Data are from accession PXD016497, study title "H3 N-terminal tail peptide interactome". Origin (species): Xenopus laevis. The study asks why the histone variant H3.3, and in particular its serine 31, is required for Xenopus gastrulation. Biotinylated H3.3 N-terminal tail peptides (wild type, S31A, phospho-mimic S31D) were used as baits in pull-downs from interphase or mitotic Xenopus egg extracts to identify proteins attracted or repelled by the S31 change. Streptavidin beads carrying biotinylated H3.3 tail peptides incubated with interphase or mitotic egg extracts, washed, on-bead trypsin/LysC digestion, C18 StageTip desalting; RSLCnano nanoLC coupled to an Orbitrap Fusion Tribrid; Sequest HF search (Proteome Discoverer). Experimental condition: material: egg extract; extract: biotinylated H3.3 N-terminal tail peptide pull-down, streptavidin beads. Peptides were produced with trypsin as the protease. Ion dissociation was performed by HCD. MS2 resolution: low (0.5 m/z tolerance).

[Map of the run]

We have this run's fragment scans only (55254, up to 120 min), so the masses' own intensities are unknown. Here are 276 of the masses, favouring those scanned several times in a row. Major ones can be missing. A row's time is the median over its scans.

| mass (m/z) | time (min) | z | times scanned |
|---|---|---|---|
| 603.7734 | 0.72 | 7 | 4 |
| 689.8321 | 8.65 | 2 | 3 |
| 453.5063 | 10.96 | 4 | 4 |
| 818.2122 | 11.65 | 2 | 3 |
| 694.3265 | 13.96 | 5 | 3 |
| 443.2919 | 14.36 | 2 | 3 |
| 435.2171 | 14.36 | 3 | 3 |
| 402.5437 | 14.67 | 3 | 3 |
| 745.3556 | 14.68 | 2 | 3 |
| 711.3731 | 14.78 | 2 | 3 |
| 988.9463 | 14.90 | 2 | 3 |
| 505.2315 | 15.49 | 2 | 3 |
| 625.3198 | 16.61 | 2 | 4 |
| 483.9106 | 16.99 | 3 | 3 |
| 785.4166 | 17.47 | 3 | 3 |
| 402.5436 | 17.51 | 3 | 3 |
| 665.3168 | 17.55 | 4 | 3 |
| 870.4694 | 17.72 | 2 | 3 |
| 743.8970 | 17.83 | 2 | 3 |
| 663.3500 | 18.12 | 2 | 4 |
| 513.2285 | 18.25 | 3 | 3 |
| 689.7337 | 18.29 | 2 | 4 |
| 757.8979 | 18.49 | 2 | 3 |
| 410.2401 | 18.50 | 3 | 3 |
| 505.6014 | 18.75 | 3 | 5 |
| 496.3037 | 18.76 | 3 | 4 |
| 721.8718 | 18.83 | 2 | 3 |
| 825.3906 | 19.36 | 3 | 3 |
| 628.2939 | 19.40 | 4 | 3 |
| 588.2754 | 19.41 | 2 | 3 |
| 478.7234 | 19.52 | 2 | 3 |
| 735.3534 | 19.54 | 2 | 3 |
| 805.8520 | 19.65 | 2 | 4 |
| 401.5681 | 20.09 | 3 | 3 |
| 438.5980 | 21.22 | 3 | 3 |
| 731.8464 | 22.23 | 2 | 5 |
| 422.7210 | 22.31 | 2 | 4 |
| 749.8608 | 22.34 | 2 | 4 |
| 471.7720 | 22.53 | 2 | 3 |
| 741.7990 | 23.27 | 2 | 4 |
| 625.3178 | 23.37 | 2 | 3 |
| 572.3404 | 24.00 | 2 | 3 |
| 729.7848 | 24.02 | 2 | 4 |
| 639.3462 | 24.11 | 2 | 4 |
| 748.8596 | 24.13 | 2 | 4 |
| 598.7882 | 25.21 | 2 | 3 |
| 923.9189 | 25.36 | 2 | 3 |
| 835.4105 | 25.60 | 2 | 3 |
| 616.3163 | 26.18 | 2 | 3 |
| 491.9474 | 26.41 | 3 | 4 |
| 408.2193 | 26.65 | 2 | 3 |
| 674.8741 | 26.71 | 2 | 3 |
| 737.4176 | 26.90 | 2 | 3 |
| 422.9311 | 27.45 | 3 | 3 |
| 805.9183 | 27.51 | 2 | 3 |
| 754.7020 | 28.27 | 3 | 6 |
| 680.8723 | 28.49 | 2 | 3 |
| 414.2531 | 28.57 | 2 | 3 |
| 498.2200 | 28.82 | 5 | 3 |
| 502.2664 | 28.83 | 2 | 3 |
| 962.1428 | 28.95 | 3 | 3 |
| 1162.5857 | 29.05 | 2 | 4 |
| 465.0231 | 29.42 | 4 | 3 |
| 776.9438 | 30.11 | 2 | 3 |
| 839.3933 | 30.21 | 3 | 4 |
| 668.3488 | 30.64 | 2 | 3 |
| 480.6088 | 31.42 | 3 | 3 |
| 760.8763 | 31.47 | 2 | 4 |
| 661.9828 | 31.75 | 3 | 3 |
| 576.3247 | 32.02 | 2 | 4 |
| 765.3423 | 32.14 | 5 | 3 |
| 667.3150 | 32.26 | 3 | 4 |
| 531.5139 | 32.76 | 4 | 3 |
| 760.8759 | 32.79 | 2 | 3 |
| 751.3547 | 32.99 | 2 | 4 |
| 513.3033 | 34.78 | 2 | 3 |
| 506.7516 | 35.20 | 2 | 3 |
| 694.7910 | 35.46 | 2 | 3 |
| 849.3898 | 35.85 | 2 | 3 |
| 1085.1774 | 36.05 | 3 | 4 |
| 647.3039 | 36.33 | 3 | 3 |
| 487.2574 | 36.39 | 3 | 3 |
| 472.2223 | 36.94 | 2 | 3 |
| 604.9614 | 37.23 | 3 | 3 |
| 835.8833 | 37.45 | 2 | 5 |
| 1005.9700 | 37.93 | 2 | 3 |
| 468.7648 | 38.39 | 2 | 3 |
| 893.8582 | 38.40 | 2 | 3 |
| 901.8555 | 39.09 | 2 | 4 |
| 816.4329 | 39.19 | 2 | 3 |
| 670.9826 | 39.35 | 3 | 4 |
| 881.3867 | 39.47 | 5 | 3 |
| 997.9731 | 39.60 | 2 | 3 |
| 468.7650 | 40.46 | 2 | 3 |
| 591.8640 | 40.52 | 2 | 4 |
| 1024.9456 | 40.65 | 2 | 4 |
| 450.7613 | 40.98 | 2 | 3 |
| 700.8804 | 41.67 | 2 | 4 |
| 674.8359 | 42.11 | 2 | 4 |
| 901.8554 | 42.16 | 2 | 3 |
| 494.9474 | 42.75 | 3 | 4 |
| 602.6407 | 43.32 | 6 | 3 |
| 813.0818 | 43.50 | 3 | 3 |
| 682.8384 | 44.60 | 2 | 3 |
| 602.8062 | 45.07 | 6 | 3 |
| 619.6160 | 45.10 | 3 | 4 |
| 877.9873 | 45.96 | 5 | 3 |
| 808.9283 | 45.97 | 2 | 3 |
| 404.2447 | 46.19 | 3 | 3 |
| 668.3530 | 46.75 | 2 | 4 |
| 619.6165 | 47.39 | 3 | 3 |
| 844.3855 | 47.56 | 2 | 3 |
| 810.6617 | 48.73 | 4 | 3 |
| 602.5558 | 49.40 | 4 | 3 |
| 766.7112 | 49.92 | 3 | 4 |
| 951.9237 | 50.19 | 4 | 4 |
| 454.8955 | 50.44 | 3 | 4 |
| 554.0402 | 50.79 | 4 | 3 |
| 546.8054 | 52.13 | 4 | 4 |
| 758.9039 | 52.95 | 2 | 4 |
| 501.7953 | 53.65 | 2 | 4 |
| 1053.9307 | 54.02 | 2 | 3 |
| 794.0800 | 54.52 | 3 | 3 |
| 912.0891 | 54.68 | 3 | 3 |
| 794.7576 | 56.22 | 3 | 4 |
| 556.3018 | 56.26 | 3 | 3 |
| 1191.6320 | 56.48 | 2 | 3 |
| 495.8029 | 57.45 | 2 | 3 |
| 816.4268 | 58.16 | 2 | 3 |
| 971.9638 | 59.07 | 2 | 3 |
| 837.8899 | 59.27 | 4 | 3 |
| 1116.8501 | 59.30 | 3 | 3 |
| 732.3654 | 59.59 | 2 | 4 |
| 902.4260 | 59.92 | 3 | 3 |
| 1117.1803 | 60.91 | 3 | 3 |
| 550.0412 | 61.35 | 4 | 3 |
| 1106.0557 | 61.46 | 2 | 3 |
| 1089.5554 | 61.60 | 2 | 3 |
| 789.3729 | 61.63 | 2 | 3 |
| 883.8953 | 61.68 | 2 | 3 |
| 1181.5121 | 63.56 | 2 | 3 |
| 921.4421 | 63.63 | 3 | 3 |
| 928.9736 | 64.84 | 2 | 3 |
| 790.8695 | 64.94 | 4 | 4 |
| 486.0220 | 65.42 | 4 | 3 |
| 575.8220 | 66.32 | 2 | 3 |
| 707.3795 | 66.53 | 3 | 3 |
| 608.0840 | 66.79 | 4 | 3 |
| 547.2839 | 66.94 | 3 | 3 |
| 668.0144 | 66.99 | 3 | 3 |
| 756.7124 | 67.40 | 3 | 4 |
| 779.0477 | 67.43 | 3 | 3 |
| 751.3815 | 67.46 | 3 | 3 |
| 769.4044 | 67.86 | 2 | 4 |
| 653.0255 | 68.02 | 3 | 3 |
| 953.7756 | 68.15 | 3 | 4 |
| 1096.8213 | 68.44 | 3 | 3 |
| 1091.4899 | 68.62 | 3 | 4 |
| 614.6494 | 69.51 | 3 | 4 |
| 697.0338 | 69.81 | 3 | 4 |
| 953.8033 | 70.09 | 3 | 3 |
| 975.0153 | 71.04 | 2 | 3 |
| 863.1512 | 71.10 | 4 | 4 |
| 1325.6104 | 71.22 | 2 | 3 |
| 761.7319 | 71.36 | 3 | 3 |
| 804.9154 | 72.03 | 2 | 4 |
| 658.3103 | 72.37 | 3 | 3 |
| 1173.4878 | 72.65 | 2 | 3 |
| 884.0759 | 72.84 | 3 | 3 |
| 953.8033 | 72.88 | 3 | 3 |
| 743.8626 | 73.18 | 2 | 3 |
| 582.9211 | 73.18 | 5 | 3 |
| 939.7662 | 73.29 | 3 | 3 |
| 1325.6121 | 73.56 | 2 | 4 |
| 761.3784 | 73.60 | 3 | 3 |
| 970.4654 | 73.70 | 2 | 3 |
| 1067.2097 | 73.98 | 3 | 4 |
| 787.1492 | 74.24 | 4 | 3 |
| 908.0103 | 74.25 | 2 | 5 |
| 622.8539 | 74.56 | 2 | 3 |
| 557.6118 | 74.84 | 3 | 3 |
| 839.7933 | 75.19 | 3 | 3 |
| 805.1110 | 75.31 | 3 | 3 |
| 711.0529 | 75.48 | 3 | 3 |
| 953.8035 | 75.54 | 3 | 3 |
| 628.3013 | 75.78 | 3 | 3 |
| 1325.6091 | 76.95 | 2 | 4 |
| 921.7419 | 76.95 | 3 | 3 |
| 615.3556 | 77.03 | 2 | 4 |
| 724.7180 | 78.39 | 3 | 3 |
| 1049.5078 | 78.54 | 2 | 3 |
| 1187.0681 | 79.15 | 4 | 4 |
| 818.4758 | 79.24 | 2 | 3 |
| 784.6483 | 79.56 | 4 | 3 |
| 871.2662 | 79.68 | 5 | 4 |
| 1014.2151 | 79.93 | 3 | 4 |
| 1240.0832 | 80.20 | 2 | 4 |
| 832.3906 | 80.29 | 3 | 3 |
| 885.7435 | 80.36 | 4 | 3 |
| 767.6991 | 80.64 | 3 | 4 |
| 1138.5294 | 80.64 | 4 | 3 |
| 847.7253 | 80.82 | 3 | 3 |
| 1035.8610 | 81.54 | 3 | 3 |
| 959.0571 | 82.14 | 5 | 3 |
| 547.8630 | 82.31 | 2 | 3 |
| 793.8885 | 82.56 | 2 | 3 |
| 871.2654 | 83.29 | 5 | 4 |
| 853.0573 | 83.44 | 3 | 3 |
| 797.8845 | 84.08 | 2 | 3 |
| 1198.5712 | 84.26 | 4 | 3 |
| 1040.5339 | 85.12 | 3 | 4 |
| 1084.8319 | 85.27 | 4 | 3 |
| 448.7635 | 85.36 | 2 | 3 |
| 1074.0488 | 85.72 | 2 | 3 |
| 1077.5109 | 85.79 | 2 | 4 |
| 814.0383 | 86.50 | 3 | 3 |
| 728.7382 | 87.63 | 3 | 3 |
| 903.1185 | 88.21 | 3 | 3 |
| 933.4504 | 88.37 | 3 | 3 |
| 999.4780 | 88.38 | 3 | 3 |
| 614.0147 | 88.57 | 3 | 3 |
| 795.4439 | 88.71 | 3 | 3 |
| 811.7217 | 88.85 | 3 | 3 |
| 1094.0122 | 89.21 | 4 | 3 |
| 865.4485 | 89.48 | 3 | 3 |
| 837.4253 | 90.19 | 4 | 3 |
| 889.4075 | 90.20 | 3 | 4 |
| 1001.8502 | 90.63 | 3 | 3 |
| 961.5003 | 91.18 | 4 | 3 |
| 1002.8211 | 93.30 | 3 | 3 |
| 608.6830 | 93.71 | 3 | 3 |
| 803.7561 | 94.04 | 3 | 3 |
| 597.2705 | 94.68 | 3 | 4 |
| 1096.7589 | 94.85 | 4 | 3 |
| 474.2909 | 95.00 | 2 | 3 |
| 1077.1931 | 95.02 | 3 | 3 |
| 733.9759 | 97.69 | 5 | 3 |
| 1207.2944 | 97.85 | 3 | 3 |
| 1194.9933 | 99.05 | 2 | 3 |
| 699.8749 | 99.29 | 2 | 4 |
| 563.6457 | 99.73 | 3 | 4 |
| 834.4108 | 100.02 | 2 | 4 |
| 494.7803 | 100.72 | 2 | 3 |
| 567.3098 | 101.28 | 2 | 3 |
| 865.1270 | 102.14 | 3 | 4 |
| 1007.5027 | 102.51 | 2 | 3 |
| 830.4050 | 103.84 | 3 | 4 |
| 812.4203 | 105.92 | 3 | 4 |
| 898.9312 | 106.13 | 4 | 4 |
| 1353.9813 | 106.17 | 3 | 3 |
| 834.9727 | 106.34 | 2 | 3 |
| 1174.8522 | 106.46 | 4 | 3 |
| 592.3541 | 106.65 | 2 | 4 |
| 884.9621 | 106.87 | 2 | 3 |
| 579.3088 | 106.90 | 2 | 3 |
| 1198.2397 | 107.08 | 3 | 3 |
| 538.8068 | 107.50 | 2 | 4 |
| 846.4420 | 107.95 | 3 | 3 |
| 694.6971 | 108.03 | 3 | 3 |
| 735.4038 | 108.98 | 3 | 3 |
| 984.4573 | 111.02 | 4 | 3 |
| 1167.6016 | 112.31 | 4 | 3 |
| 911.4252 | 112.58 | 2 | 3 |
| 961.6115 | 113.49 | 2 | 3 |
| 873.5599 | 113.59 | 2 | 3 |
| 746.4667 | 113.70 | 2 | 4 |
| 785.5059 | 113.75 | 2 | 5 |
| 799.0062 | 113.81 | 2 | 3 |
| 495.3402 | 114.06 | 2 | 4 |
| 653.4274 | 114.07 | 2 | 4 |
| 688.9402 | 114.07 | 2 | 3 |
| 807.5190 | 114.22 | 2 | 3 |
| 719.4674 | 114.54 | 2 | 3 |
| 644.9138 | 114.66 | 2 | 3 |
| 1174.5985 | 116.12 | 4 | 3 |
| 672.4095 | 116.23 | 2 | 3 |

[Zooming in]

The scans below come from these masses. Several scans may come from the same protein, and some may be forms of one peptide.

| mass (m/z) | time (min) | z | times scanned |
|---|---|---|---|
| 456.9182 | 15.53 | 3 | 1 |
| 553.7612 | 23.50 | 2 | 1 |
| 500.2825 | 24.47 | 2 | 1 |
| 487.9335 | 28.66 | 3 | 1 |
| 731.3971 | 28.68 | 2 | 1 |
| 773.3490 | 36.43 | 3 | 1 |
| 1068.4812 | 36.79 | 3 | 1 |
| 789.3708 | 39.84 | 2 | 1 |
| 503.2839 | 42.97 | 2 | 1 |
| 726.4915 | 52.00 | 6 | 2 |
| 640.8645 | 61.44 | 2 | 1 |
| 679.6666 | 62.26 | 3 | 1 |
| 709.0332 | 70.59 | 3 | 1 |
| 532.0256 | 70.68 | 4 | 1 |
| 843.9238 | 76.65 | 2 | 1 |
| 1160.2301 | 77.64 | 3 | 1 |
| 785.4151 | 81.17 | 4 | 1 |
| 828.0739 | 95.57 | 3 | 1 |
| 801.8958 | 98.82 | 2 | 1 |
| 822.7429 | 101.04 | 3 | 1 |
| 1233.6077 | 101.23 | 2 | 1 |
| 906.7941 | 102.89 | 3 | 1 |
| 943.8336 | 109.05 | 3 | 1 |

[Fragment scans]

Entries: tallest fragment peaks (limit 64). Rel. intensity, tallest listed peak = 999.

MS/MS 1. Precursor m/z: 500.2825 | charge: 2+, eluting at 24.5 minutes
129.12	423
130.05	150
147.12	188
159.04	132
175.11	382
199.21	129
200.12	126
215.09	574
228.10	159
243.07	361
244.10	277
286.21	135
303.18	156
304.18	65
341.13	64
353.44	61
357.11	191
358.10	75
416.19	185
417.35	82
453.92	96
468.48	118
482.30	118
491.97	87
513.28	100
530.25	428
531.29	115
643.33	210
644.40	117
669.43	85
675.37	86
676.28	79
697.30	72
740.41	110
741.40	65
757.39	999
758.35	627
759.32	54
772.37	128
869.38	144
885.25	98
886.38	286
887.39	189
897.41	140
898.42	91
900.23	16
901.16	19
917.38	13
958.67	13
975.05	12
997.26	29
Peak annotations: 175.11 -> y1 | 215.09 -> a2 | 243.07 -> b2 | 303.18 -> y2 | 357.11 -> b3 | 416.19 -> y3 | 513.28 -> y4-NH3 | 530.25 -> y4 | 531.29 -> y4+i | 643.33 -> y5 | 644.40 -> y5+i | 697.30 -> b6 | 740.41 -> y6-NH3 | 741.40 -> y6-NH3+i | 757.39 -> y6 | 758.35 -> y6+i | 869.38 -> y7-NH3 | 886.38 -> y7 | 887.39 -> y7+i
Possible sequences:
1. LENLNIQR - near certain
Source protein: Eukaryotic translation initiation factor 3 subunit A (eif3a, A2VD00)

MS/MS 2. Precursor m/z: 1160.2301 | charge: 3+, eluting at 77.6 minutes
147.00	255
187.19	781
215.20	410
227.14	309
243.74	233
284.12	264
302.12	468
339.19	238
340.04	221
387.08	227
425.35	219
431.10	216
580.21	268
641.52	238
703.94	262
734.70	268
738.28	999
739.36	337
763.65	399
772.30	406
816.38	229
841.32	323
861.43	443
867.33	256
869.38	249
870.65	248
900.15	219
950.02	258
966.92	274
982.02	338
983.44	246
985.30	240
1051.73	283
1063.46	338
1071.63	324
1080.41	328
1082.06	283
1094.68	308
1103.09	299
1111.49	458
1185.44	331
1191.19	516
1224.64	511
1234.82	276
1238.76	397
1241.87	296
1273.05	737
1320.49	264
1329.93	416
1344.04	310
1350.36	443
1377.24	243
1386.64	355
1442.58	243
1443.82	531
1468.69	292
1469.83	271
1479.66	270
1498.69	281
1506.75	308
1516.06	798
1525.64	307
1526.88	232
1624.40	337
Peak annotations: 187.19 -> a2 | 215.20 -> b2 | 284.12 -> b3-H2O | 302.12 -> b3 | 425.35 -> y3 | 431.10 -> b4-H2O | 641.52 -> y5 | 734.70 -> y12^2 | 738.28 -> y6 | 739.36 -> y6+i | 763.65 -> y13^2 | 861.43 -> y15^2 | 869.38 -> y7 | 870.65 -> b16-H2O^2 | 983.44 -> y8 | 1080.41 -> b10-H2O | 1111.49 -> y9 | 1185.44 -> b11 | 1191.19 -> y21^2 | 1224.64 -> y10 | 1273.05 -> y22^2 | 1320.49 -> y23-H2O^2 | 1329.93 -> y23^2 | 1377.24 -> y24-H2O^2 | 1386.64 -> y24^2 | 1442.58 -> b13 | 1443.82 -> y25^2 | 1468.69 -> y12 | 1469.83 -> y12+i | 1516.06 -> y27^2 | 1525.64 -> y13
Possible sequences:
1. TLSFGSDLNYSTREDAPVGPFLQNMPSEHIR - near certain
Source protein: Eukaryotic translation initiation factor 3 subunit A (eif3a, A2VD00)

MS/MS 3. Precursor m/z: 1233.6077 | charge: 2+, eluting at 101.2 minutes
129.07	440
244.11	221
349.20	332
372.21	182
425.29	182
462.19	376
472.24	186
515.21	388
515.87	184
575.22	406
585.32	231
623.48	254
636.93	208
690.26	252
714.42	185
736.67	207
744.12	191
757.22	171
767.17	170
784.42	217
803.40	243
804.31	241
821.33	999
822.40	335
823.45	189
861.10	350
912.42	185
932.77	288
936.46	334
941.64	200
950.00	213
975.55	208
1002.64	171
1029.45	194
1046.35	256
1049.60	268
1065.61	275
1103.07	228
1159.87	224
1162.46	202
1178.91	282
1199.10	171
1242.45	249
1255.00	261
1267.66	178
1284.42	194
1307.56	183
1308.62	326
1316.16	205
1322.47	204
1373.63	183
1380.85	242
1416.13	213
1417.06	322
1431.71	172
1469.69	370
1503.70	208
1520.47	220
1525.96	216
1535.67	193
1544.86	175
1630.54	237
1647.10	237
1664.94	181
Peak annotations: 129.07 -> y1-H2O | 349.20 -> y3 | 462.19 -> y4 or b4 | 575.22 -> b5 | 690.26 -> b6 | 803.40 -> b7 | 821.33 -> y7 | 822.40 -> y7+i | 936.46 -> y8 | 1029.45 -> b9-NH3 | 1046.35 -> b9 | 1049.60 -> y9 | 1307.56 -> y11
Possible sequences:
1. AFKDIDIENLEELDPDFIMAK - near certain
Source protein: Eukaryotic translation initiation factor 3 subunit A (eif3a, A2VD00)

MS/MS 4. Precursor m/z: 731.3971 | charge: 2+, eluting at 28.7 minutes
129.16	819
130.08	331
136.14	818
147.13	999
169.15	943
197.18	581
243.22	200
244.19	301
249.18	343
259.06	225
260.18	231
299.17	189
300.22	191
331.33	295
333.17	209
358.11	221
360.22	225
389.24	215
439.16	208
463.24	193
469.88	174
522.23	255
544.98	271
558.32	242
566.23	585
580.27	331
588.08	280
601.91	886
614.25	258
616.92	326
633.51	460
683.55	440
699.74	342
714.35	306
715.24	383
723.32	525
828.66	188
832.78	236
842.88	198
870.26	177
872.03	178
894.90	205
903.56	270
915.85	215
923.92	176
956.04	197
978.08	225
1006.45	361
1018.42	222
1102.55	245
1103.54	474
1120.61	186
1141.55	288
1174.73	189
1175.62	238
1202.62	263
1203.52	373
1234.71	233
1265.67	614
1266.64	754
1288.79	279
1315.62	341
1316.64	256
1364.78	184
Peak annotations: 129.16 -> y1-H2O | 136.14 -> imm Y | 147.13 -> y1 | 169.15 -> a2 | 197.18 -> b2 | 243.22 -> y2-NH3 | 260.18 -> y2 | 331.33 -> y3 | 360.22 -> b3 | 601.91 -> b10^2 | 633.51 -> y10^2 | 1102.55 -> y9 | 1202.62 -> b10 | 1265.67 -> y10 | 1315.62 -> b11 | 1316.64 -> b11+i | 1364.78 -> y11
Possible sequences:
1. PVYFQRPENALK - near certain
Source protein: Eukaryotic translation initiation factor 3 subunit A (eif3a, A2VD00)

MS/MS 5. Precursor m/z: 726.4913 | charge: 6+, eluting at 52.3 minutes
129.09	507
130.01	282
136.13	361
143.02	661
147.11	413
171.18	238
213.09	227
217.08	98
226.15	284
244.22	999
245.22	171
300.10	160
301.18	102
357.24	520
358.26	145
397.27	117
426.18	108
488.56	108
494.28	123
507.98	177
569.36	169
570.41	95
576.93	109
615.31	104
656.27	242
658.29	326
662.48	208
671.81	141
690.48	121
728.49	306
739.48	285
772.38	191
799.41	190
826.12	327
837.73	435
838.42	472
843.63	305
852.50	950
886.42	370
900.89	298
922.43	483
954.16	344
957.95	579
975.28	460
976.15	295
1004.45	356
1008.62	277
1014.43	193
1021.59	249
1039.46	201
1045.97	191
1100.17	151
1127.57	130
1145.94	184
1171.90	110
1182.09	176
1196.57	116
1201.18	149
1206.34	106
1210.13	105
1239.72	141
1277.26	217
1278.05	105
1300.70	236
Peak annotations: none made
Possible sequences: no confident match

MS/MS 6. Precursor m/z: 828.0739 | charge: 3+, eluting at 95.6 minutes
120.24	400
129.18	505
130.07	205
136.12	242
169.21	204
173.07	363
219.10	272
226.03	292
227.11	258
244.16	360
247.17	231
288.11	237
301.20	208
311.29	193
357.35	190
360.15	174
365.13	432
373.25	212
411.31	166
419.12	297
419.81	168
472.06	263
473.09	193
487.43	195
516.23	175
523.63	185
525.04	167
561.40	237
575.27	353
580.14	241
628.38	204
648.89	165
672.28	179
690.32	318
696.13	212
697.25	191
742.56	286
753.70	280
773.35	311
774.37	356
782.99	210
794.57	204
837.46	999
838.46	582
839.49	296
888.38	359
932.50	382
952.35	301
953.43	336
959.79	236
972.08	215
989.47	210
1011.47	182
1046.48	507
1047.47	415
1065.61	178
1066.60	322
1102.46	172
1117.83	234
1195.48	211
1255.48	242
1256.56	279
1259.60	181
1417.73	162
Relative to scan 3, this peptide measures about 16.00 Da heavier. Recurring here: scan 3's b5, b6 and b9. Moved by the same mass: that scan's y3 to 365.13, y7 to 837.46, y8 to 952.35, y9 to 1065.61.
Peak annotations: 120.24 -> imm F | 219.10 -> b2 | 288.11 -> b5^2 | 365.13 -> y3 | 419.12 -> y7^2 | 523.63 -> b9^2 | 575.27 -> b5 | 580.14 -> b10^2 | 672.28 -> b6-H2O | 690.32 -> b6 | 837.46 -> y7 | 838.46 -> y7+i | 932.50 -> b8 | 952.35 -> y8 | 1011.47 -> y17^2 | 1046.48 -> b9 | 1047.47 -> b9+i | 1065.61 -> y9 | 1417.73 -> b12
Possible sequences:
1. AFKDIDIENLEELDPDFIM(+15.99)AK - near certain
Source protein: Eukaryotic translation initiation factor 3 subunit A (eif3a, A2VD00)

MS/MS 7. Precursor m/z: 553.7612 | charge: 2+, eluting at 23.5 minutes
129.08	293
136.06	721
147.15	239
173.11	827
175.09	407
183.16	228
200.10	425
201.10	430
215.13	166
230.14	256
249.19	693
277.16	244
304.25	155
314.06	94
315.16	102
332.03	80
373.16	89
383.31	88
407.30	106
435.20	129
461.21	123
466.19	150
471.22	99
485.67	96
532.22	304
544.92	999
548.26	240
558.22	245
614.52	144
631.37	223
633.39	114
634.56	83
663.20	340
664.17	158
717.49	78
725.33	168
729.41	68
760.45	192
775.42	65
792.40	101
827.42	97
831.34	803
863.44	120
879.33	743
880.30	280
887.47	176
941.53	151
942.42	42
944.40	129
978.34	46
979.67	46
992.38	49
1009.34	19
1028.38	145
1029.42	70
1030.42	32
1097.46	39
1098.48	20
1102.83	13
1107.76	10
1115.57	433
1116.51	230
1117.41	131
Peak annotations: 175.09 -> y1 | 200.10 -> a2 | 304.25 -> y2 | 315.16 -> b3 | 332.03 -> y5^2 | 435.20 -> y3 | 544.92 -> p-H2O^2 | 548.26 -> y4 | 663.20 -> y5 | 664.17 -> y5+i | 792.40 -> y6 | 879.33 -> y7 | 880.30 -> y7+i | 978.34 -> y8
Possible sequences:
1. QVSEDLMER - near certain
Source protein: Prohibitin (phb1.S, A0A974H0G9)

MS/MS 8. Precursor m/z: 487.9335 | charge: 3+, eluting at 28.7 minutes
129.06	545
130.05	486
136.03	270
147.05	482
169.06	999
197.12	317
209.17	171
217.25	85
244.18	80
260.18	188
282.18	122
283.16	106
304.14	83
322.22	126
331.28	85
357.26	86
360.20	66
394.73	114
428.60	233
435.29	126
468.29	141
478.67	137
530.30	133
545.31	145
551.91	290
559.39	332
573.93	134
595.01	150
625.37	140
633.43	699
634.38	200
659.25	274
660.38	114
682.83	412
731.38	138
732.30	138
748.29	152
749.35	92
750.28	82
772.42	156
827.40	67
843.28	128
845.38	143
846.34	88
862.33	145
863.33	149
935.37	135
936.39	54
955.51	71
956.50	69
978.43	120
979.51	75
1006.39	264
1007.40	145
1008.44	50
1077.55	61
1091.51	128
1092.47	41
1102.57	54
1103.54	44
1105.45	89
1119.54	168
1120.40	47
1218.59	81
The same neutral mass as scan 4, in a different charge state and at about the same time. Shared peaks include scan 4's b2, b3, y1, y2, y3, y9 and y10^2.
Peak annotations: 129.06 -> y1-H2O | 136.03 -> imm Y | 147.05 -> y1 | 169.06 -> a2 | 197.12 -> b2 | 260.18 -> y2 | 331.28 -> y3 | 360.20 -> b3 | 478.67 -> y8^2 | 551.91 -> y9^2 | 633.43 -> y10^2 | 682.83 -> y11^2 | 827.40 -> y7 | 955.51 -> y8 | 1102.57 -> y9 | 1103.54 -> y9+i
Possible sequences:
1. PVYFQRPENALK - near certain
Source protein: Eukaryotic translation initiation factor 3 subunit A (eif3a, A2VD00)

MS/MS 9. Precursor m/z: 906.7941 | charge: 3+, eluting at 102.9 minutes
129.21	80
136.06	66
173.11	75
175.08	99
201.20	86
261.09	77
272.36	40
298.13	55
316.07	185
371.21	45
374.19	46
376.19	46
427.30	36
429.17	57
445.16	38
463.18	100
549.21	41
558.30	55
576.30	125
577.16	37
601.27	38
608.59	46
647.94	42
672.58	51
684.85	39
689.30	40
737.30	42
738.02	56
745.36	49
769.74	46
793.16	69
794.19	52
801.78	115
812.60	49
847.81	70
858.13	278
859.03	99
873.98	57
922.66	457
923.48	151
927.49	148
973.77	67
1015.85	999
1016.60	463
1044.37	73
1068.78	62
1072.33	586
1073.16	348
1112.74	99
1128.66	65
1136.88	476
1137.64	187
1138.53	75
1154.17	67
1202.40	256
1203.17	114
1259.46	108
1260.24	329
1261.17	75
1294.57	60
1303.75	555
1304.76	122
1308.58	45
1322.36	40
Peak annotations: 173.11 -> a2 | 175.08 -> y1 | 201.20 -> b2 | 298.13 -> b3-H2O | 316.07 -> b3 | 429.17 -> b4-H2O | 558.30 -> b5-H2O | 576.30 -> b5 | 577.16 -> b5+i | 608.59 -> y10^2 | 689.30 -> b6 | 801.78 -> y13^2 or y19^3 | 858.13 -> y14^2 | 922.66 -> y15^2 | 1015.85 -> y16^2 | 1068.78 -> y9-H2O | 1072.33 -> y17^2 | 1136.88 -> y18^2 | 1202.40 -> y19^2 | 1259.46 -> y20^2
Possible sequences:
1. ISDMELWELQEEERISTLLVER - near certain
Source protein: a variant or close relative of Eukaryotic translation initiation factor 3 subunit A (eif3a, A2VD00)

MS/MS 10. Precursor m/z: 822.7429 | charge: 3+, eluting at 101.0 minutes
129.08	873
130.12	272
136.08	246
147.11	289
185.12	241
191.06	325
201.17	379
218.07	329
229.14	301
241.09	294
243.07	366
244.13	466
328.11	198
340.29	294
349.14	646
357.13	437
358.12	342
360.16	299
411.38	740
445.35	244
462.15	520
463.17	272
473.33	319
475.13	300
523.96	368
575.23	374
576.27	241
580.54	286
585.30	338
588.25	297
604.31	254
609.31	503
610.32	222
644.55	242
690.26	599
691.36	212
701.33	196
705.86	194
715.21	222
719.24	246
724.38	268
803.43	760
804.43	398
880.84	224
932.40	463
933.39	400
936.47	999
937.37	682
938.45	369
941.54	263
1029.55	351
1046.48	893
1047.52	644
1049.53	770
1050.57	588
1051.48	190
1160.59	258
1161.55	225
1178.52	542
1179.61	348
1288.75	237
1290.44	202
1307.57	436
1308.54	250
The same neutral mass as scan 3, at another charge and at about the same time. Recurring here: scan 3's b5, b6, b7, b9, y3, y8, y9 and y11.
Peak annotations: 129.08 -> y1-H2O | 147.11 -> y1 | 191.06 -> a2 | 218.07 -> y2 | 349.14 -> y3 | 411.38 -> y7^2 | 462.15 -> b4 or y4 | 523.96 -> b9^2 | 575.23 -> b5 | 580.54 -> b10^2 | 609.31 -> y5 | 610.32 -> y5+i | 690.26 -> b6 | 691.36 -> b6+i | 724.38 -> y6 | 803.43 -> b7 | 804.43 -> b7+i | 932.40 -> b8 | 936.47 -> y8 | 937.37 -> y8+i | 1046.48 -> b9 | 1047.52 -> b9+i | 1049.53 -> y9 | 1050.57 -> y9+i | 1160.59 -> b20^2 | 1178.52 -> y10 | 1179.61 -> y10+i | 1307.57 -> y11 | 1308.54 -> y11+i
Possible sequences:
1. AFKDIDIENLEELDPDFIMAK - near certain
Source protein: Eukaryotic translation initiation factor 3 subunit A (eif3a, A2VD00)

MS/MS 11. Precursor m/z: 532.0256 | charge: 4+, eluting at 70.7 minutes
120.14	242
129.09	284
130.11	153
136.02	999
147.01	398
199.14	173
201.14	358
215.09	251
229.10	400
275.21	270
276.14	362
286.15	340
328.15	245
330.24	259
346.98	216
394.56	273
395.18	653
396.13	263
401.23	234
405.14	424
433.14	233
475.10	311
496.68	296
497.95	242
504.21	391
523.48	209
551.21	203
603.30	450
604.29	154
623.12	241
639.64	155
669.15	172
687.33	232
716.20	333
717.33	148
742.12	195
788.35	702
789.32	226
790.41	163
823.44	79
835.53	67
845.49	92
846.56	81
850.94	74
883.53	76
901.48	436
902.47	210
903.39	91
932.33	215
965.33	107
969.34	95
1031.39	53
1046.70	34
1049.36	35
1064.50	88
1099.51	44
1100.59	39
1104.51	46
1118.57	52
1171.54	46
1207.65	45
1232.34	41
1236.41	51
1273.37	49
Peak annotations: 129.09 -> y1-H2O | 136.02 -> imm Y | 147.01 -> y1 | 275.21 -> b2 | 276.14 -> y2 | 330.24 -> b6^2 | 395.18 -> b7^2 | 475.10 -> b4 | 504.21 -> y4 | 603.30 -> y5 | 604.29 -> y5+i | 669.15 -> y11^2 | 716.20 -> y6 | 717.33 -> y6+i | 788.35 -> b7 | 789.32 -> b7+i | 845.49 -> y7 | 883.53 -> b8-H2O | 901.48 -> b8 | 902.47 -> b8+i | 932.33 -> y8 | 1064.50 -> b9
Possible sequences:
1. HHISIAEIYESELVDIEK - near certain
Source protein: NSF attachment protein alpha L homeolog isoform X1 (napa.L, A0A8J0TI90)

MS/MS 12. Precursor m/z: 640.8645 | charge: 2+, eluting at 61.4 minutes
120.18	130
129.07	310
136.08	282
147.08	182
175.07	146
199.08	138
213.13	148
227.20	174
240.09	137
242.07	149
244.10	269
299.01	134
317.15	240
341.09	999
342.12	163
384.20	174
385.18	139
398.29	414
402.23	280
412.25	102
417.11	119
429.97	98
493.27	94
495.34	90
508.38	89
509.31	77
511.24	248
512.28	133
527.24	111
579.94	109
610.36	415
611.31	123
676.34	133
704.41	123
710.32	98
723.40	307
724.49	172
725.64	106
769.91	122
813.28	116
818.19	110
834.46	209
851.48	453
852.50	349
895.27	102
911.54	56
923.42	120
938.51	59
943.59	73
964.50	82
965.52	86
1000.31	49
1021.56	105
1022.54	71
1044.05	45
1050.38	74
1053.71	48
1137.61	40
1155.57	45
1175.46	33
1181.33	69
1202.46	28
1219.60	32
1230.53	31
Peak annotations: 129.07 -> y1-H2O | 147.08 -> y1 | 242.07 -> b3-H2O | 244.10 -> y2 | 299.01 -> b4-H2O | 317.15 -> b4 | 341.09 -> y3 | 398.29 -> y4 | 402.23 -> a5 | 412.25 -> b5-H2O | 493.27 -> y5-H2O | 511.24 -> y5 | 610.36 -> y6 | 611.31 -> y6+i | 723.40 -> y7 | 724.49 -> y7+i | 834.46 -> y8-NH3 | 851.48 -> y8 | 923.42 -> b10-NH3 | 964.50 -> y9 | 1021.56 -> y10 | 1022.54 -> y10+i
Possible sequences:
1. GSDGIQLVLGPPK - near certain
Source protein: Eukaryotic translation initiation factor 2A (eif2a, Q7ZY11)

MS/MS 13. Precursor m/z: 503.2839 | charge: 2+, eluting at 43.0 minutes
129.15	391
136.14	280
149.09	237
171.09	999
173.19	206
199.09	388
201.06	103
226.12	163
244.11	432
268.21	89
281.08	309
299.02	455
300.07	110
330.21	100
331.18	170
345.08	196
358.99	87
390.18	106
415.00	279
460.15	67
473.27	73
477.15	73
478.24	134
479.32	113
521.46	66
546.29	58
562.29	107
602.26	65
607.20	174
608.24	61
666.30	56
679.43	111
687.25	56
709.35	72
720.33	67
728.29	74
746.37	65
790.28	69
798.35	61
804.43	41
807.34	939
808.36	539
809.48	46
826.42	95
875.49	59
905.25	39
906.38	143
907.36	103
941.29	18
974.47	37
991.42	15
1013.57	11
Peak annotations: 129.15 -> y1-H2O | 171.09 -> a2 | 199.09 -> b2 | 226.12 -> y2-H2O | 244.11 -> y2 | 268.21 -> b3-H2O | 331.18 -> y3 | 460.15 -> y4-H2O | 478.24 -> y4 | 607.20 -> y5 | 608.24 -> y5+i | 720.33 -> y6 | 790.28 -> y7-NH3 | 807.34 -> y7 | 808.36 -> y7+i | 906.38 -> y8 | 907.36 -> y8+i
Possible sequences:
1. VVSLEFSPK - near certain
Source protein: Eukaryotic translation initiation factor 2A (eif2a, Q7ZY11)

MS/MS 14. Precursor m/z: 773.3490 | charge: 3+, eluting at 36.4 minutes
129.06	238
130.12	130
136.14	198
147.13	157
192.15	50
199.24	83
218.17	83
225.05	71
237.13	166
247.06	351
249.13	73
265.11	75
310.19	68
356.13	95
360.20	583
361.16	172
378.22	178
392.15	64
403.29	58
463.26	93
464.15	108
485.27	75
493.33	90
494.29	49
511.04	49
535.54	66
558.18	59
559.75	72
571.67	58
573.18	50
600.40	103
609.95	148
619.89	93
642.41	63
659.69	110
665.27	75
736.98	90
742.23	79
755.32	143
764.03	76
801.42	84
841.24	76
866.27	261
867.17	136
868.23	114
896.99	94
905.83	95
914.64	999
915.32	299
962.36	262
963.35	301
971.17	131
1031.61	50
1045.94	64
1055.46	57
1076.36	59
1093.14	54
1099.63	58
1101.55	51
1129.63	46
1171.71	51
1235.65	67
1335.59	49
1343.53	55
Peak annotations: 129.06 -> y1-H2O | 136.14 -> imm Y | 147.13 -> y1 | 218.17 -> y2 | 237.13 -> a2 | 247.06 -> b2-H2O or y5^2 | 265.11 -> b2 | 360.20 -> b3-H2O | 361.16 -> b3-H2O+i | 378.22 -> b3 | 392.15 -> y4 | 463.26 -> a4 | 493.33 -> y5 | 609.95 -> y16^3 or b10^2 | 736.98 -> y13^2 | 801.42 -> y14^2 | 866.27 -> y15^2 | 905.83 -> y16-NH3^2 or y16-H2O^2 | 914.64 -> y16^2 | 962.36 -> y9 | 971.17 -> y17^2 | 1099.63 -> y10 | 1343.53 -> y12
Possible sequences:
1. YTLIPEEEDEHPQEDTSSAK - near certain
Source protein: Zinc finger CCHC domain-containing protein 17 (zcchc17.L, A0A1L8HE75)

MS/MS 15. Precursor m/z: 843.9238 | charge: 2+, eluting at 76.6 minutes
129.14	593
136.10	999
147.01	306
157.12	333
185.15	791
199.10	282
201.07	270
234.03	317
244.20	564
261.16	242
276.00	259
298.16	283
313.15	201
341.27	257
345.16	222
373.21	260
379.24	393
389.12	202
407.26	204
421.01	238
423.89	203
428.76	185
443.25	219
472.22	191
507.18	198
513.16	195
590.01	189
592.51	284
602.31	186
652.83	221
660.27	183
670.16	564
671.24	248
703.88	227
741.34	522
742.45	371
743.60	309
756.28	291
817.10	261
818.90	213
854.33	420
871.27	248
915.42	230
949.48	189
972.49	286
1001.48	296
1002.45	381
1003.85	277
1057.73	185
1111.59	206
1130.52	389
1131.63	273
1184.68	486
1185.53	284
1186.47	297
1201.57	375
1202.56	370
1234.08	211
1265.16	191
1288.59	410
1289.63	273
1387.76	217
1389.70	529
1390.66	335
Peak annotations: 129.14 -> y1-H2O | 136.10 -> imm Y | 147.01 -> y1 | 157.12 -> a2 | 185.15 -> b2 | 298.16 -> b3 | 379.24 -> y3 | 507.18 -> y4 | 670.16 -> y5 | 671.24 -> y5+i | 741.34 -> y6 | 854.33 -> y7 | 1001.48 -> y8 | 1130.52 -> y9 | 1131.63 -> y9+i | 1201.57 -> y10 | 1288.59 -> y11 | 1289.63 -> y11+i | 1389.70 -> y12 | 1390.66 -> y12+i
Possible sequences:
1. LALTSAEFLAYQCEK - near certain
Source protein: Vacuolar proton pump subunit B (atp6v1b2.S, Q7ZTJ4)

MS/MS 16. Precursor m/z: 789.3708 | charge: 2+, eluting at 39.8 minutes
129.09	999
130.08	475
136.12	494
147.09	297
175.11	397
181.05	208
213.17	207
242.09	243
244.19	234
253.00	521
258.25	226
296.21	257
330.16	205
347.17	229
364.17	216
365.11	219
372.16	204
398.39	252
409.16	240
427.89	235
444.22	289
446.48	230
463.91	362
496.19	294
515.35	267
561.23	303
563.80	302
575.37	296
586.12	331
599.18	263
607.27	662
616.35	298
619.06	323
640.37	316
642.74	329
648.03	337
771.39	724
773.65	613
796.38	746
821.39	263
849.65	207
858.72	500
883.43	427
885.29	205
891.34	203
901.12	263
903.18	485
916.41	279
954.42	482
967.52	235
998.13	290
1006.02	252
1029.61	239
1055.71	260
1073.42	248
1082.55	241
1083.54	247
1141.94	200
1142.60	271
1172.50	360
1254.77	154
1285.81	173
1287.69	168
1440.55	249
Peak annotations: 129.09 -> y1-H2O | 147.09 -> y1 | 253.00 -> b2 | 296.21 -> a3 | 347.17 -> y3-H2O | 365.11 -> y3 | 496.19 -> b5 | 607.27 -> y6 | 642.74 -> b13^2 | 821.39 -> y8 | 1082.55 -> y10 | 1254.77 -> y12 | 1440.55 -> y14
Possible sequences:
1. HDAATNFVDAGNAFK - near certain
Source protein: NSF attachment protein alpha L homeolog isoform X1 (napa.L, A0A8J0TI90)

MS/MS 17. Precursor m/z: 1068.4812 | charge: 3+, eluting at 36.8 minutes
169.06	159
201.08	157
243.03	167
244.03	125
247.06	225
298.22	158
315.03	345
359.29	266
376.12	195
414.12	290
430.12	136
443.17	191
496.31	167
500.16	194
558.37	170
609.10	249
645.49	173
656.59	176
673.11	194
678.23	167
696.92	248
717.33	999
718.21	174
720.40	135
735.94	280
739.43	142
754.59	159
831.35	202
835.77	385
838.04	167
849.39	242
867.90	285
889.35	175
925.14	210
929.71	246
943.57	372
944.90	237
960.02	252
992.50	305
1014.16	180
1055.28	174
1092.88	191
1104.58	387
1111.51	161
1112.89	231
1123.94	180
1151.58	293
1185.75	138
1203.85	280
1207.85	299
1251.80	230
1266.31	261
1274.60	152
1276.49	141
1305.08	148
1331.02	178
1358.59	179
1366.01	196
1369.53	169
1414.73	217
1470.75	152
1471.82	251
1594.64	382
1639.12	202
Peak annotations: 247.06 -> b2 | 359.29 -> y6^2 | 376.12 -> b3 | 673.11 -> b6 | 717.33 -> y6 | 718.21 -> y6+i | 735.94 -> y14^2 | 889.35 -> y8 | 943.57 -> y27^3 | 1014.16 -> y19^2 | 1104.58 -> y10 | 1203.85 -> y11 | 1266.31 -> y24^2 | 1274.60 -> y12 | 1276.49 -> b12 | 1331.02 -> y25^2 | 1366.01 -> y26^2 | 1414.73 -> y27^2 | 1470.75 -> y14
Possible sequences:
1. MDEPAESDSTNVQNNTPVAVNTGDPETDKK - very likely
Source protein: Eukaryotic translation initiation factor 2A (eif2a, Q7ZY11)

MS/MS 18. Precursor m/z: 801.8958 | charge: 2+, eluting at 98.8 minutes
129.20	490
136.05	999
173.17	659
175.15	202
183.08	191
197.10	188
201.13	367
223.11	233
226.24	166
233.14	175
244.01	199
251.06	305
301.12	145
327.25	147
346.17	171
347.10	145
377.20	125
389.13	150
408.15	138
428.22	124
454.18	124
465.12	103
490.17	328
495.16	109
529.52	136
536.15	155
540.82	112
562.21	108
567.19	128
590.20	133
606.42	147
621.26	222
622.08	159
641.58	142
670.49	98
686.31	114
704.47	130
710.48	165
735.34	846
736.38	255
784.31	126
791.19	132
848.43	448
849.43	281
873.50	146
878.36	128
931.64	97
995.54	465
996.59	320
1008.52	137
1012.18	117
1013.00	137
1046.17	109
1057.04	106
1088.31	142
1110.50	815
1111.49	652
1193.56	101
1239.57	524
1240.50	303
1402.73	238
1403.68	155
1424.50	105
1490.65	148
Peak annotations: 136.05 -> imm Y | 173.17 -> a2 | 175.15 -> y1 | 183.08 -> b2-H2O | 201.13 -> b2 | 346.17 -> b3-H2O | 389.13 -> y3 | 465.12 -> a4 | 490.17 -> y4 | 590.20 -> b5-H2O | 621.26 -> y5 | 735.34 -> y6 | 736.38 -> y6+i | 848.43 -> y7 | 849.43 -> y7+i | 995.54 -> y8 | 996.59 -> y8+i | 1110.50 -> y9 | 1111.49 -> y9+i | 1239.57 -> y10 | 1240.50 -> y10+i | 1402.73 -> y11 | 1403.68 -> y11+i
Possible sequences:
1. LSYEDFLNMTITR - near certain
Source protein: Peflin (pef1.S, A0A974DJ91)

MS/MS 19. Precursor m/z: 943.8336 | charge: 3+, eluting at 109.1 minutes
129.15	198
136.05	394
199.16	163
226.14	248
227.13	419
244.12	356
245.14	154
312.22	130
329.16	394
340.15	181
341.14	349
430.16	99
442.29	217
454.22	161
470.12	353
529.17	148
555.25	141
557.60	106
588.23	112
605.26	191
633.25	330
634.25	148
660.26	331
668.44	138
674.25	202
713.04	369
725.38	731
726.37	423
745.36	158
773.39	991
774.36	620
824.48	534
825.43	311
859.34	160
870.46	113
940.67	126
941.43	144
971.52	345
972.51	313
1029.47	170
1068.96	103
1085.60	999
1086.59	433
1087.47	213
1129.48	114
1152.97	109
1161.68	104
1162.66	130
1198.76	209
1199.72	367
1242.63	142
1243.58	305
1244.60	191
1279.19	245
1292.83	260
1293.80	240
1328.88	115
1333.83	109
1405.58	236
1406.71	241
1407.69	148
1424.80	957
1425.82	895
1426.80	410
Peak annotations: 136.05 -> imm Y | 329.16 -> y3 | 430.16 -> b4 | 442.29 -> y4 | 529.17 -> b5 | 555.25 -> y5 | 660.26 -> b6 | 668.44 -> y6 | 713.04 -> y13^2 | 725.38 -> y7 | 726.37 -> y7+i | 745.36 -> a7 | 773.39 -> b7 | 774.36 -> b7+i | 824.48 -> y8 | 825.43 -> y8+i | 859.34 -> y15^2 | 870.46 -> b8 | 971.52 -> y9 | 1029.47 -> y18^2 | 1085.60 -> y10 | 1086.59 -> y10+i | 1129.48 -> b20-NH3^2 or b20-H2O^2 | 1198.76 -> y11 | 1405.58 -> b12 | 1424.80 -> y13 | 1425.82 -> y13+i
Possible sequences:
1. VSDKVMIPQDEYPEINFVGLLIGPR - near certain
Source protein: Branchpoint-bridging protein (XELAEV_18024162mg, A0A974CX82)

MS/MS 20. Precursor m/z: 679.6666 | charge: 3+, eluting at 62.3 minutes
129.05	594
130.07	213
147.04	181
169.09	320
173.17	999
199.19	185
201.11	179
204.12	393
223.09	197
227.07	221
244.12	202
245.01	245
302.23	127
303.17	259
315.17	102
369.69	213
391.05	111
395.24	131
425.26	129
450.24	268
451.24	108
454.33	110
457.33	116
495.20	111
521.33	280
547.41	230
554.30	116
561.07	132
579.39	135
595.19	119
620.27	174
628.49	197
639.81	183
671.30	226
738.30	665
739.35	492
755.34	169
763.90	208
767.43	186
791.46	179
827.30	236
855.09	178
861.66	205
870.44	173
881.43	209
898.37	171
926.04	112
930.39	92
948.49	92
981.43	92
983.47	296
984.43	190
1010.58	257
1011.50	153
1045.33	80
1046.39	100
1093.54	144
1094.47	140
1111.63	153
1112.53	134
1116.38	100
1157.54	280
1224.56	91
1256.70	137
Relative to scan 2, the neutral mass is about 1441.69 Da lighter. Shared peaks include that scan's y3, y6, y8, y9, y10 and y15^2.
Peak annotations: 227.07 -> b2-H2O | 245.01 -> b2 | 369.69 -> y6^2 | 425.26 -> y3 | 554.30 -> y4 | 738.30 -> y6 | 861.66 -> y15^2 | 983.47 -> y8 | 984.43 -> y8+i | 1111.63 -> y9 | 1112.53 -> y9+i | 1224.56 -> y10
Possible sequences:
1. EDAPVGPFLQNMPSEHIR - very likely
Source protein: Eukaryotic translation initiation factor 3 subunit A (eif3a, A2VD00)

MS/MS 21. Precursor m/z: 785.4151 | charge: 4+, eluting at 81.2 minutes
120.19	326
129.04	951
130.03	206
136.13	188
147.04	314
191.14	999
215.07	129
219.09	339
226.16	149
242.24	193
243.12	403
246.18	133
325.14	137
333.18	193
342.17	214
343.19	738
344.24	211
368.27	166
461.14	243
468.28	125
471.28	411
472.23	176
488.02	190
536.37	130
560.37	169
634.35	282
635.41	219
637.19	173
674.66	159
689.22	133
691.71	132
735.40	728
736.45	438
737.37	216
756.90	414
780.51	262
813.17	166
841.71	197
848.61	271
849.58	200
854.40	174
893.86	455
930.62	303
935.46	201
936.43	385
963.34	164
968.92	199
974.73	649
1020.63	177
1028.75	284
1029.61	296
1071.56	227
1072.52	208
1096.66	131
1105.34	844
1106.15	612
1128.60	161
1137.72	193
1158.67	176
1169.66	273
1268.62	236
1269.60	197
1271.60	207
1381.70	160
Peak annotations: 120.19 -> imm F | 129.04 -> y1-H2O | 136.13 -> imm Y | 147.04 -> y1 | 191.14 -> a2 | 219.09 -> b2 | 246.18 -> y2 | 325.14 -> y3-H2O | 333.18 -> b3 | 343.19 -> y3 | 368.27 -> y6^2 | 461.14 -> b4 | 468.28 -> y8^2 | 471.28 -> y4 | 472.23 -> y4+i | 560.37 -> b5 | 634.35 -> y5 | 689.22 -> b6 | 735.40 -> y6 | 736.45 -> y6+i | 841.71 -> y14^2 | 848.61 -> y7 | 893.86 -> y23^3 | 935.46 -> y8 | 936.43 -> b16^2 or y24^3 | 1105.34 -> y19^2 | 1128.60 -> a10 | 1268.62 -> y11 | 1381.70 -> y12
Possible sequences:
1. AFNQVEIKPEMIGHYLGEFSITYKPVK - near certain
Source protein: Small ribosomal subunit protein uS19 (rps15, P20342)

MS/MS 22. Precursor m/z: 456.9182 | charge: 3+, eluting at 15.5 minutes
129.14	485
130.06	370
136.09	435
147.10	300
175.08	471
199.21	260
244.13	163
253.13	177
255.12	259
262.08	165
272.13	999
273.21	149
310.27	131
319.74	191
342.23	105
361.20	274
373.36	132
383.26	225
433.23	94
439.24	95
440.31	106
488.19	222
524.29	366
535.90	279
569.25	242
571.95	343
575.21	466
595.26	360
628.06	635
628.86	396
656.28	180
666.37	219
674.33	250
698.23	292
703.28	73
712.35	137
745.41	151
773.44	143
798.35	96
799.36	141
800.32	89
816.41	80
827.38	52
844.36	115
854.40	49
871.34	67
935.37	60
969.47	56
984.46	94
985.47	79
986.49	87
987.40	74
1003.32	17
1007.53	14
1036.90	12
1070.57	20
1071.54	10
Peak annotations: 175.08 -> y1 | 199.21 -> a2 | 255.12 -> y2-NH3 | 272.13 -> y2 | 383.26 -> b3 | 488.19 -> y4 | 571.95 -> y9^2 | 575.21 -> y5 | 628.06 -> y10^2 | 666.37 -> b5 | 703.28 -> y6 | 871.34 -> y7-H2O | 969.47 -> y8-NH3 | 986.49 -> y8
Possible sequences:
1. ILRPWQSSEPR - near certain
Source protein: Branchpoint-bridging protein (XELAEV_18024162mg, A0A974CX82)

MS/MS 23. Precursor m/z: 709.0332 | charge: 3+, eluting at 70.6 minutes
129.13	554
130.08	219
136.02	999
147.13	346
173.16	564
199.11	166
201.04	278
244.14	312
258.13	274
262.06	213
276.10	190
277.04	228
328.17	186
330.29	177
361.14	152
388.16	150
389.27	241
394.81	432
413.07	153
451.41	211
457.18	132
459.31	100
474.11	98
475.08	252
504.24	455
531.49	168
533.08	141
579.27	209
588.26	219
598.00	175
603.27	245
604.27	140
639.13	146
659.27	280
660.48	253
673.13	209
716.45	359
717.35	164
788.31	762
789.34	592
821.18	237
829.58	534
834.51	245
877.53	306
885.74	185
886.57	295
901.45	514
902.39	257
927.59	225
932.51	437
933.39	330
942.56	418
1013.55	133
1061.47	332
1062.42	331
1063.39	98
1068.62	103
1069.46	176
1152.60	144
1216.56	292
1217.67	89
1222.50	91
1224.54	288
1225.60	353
Same neutral mass as scan 11, in a different charge state and at about the same time. Shared peaks include that scan's b7^2, b8, y1, y2, y4, y5, y6 and y8.
Peak annotations: 136.02 -> imm Y | 147.13 -> y1 | 258.13 -> y2-H2O | 276.10 -> y2 | 330.29 -> b6^2 | 388.16 -> b3 | 389.27 -> y3 | 394.81 -> b7^2 | 451.41 -> b8^2 | 457.18 -> b4-H2O | 475.08 -> b4 | 504.24 -> y4 | 531.49 -> y9^2 | 533.08 -> b9^2 | 588.26 -> b5 | 603.27 -> y5 | 659.27 -> b6 | 716.45 -> y6 | 717.35 -> y6+i | 788.31 -> b7 | 901.45 -> b8 | 902.39 -> b8+i | 932.51 -> y8 | 933.39 -> y8+i | 1061.47 -> y9 | 1224.54 -> y10
Possible sequences:
1. HHISIAEIYESELVDIEK - near certain
Source protein: NSF attachment protein alpha L homeolog isoform X1 (napa.L, A0A8J0TI90)

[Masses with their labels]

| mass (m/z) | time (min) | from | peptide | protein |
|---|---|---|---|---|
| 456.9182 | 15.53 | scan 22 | ILRPWQSSEPR | Branchpoint-bridging protein (A0A974CX82) |
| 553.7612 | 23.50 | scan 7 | QVSEDLMER | phb1.S |
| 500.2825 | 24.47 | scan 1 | LENLNIQR | eif3a |
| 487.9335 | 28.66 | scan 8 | PVYFQRPENALK | eif3a |
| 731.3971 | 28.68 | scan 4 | PVYFQRPENALK | eif3a |
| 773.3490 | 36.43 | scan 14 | YTLIPEEEDEHPQEDTSSAK | zcchc17.L |
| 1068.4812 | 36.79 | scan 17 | MDEPAESDSTNVQNNTPVAVNTGDPETDKK | eif2a |
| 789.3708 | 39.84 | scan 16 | HDAATNFVDAGNAFK | napa.L |
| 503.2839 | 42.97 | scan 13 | VVSLEFSPK | eif2a |
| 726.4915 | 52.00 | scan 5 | unassigned | - |
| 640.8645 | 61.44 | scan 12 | GSDGIQLVLGPPK | eif2a |
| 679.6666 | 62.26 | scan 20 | EDAPVGPFLQNMPSEHIR | eif3a |
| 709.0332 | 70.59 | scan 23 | HHISIAEIYESELVDIEK | napa.L |
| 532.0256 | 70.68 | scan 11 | HHISIAEIYESELVDIEK | napa.L |
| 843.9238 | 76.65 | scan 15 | LALTSAEFLAYQCEK | atp6v1b2.S |
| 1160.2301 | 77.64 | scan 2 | TLSFGSDLNYSTREDAPVGPFLQNMPSEHIR | eif3a |
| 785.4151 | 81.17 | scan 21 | AFNQVEIKPEMIGHYLGEFSITYKPVK | rps15 |
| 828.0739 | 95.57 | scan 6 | AFKDIDIENLEELDPDFIM(+15.99)AK | eif3a |
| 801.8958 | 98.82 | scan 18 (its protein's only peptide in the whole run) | LSYEDFLNMTITR | pef1.S (rests on one peptide) |
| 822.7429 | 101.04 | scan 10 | AFKDIDIENLEELDPDFIMAK | eif3a |
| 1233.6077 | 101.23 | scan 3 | AFKDIDIENLEELDPDFIMAK | eif3a |
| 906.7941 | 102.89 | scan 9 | ISDMELWELQEEERISTLLVER | a variant or close relative of eif3a |
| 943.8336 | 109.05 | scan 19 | VSDKVMIPQDEYPEINFVGLLIGPR | Branchpoint-bridging protein (A0A974CX82) |

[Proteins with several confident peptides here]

- Scans 1, 2, 3, 4, 6, 8, 9, 10 and 20: 6 peptides of Eukaryotic translation initiation factor 3 subunit A (eif3a, A2VD00) or of its close relatives.
- Scans 11, 16 and 23: 2 peptides of NSF attachment protein alpha L homeolog isoform X1 (napa.L, A0A8J0TI90). These scans cover residues 119-133 and 163-180 of its 335 residues.
- Scans 12, 13 and 17: 3 peptides of Eukaryotic translation initiation factor 2A (eif2a, Q7ZY11). These scans cover residues 12-24, 78-86 and 504-533 of its 582 residues.
- Scans 19 and 22: 2 peptides of Branchpoint-bridging protein (XELAEV_18024162mg, A0A974CX82). These scans cover residues 205-229 and 330-340 of its 650 residues.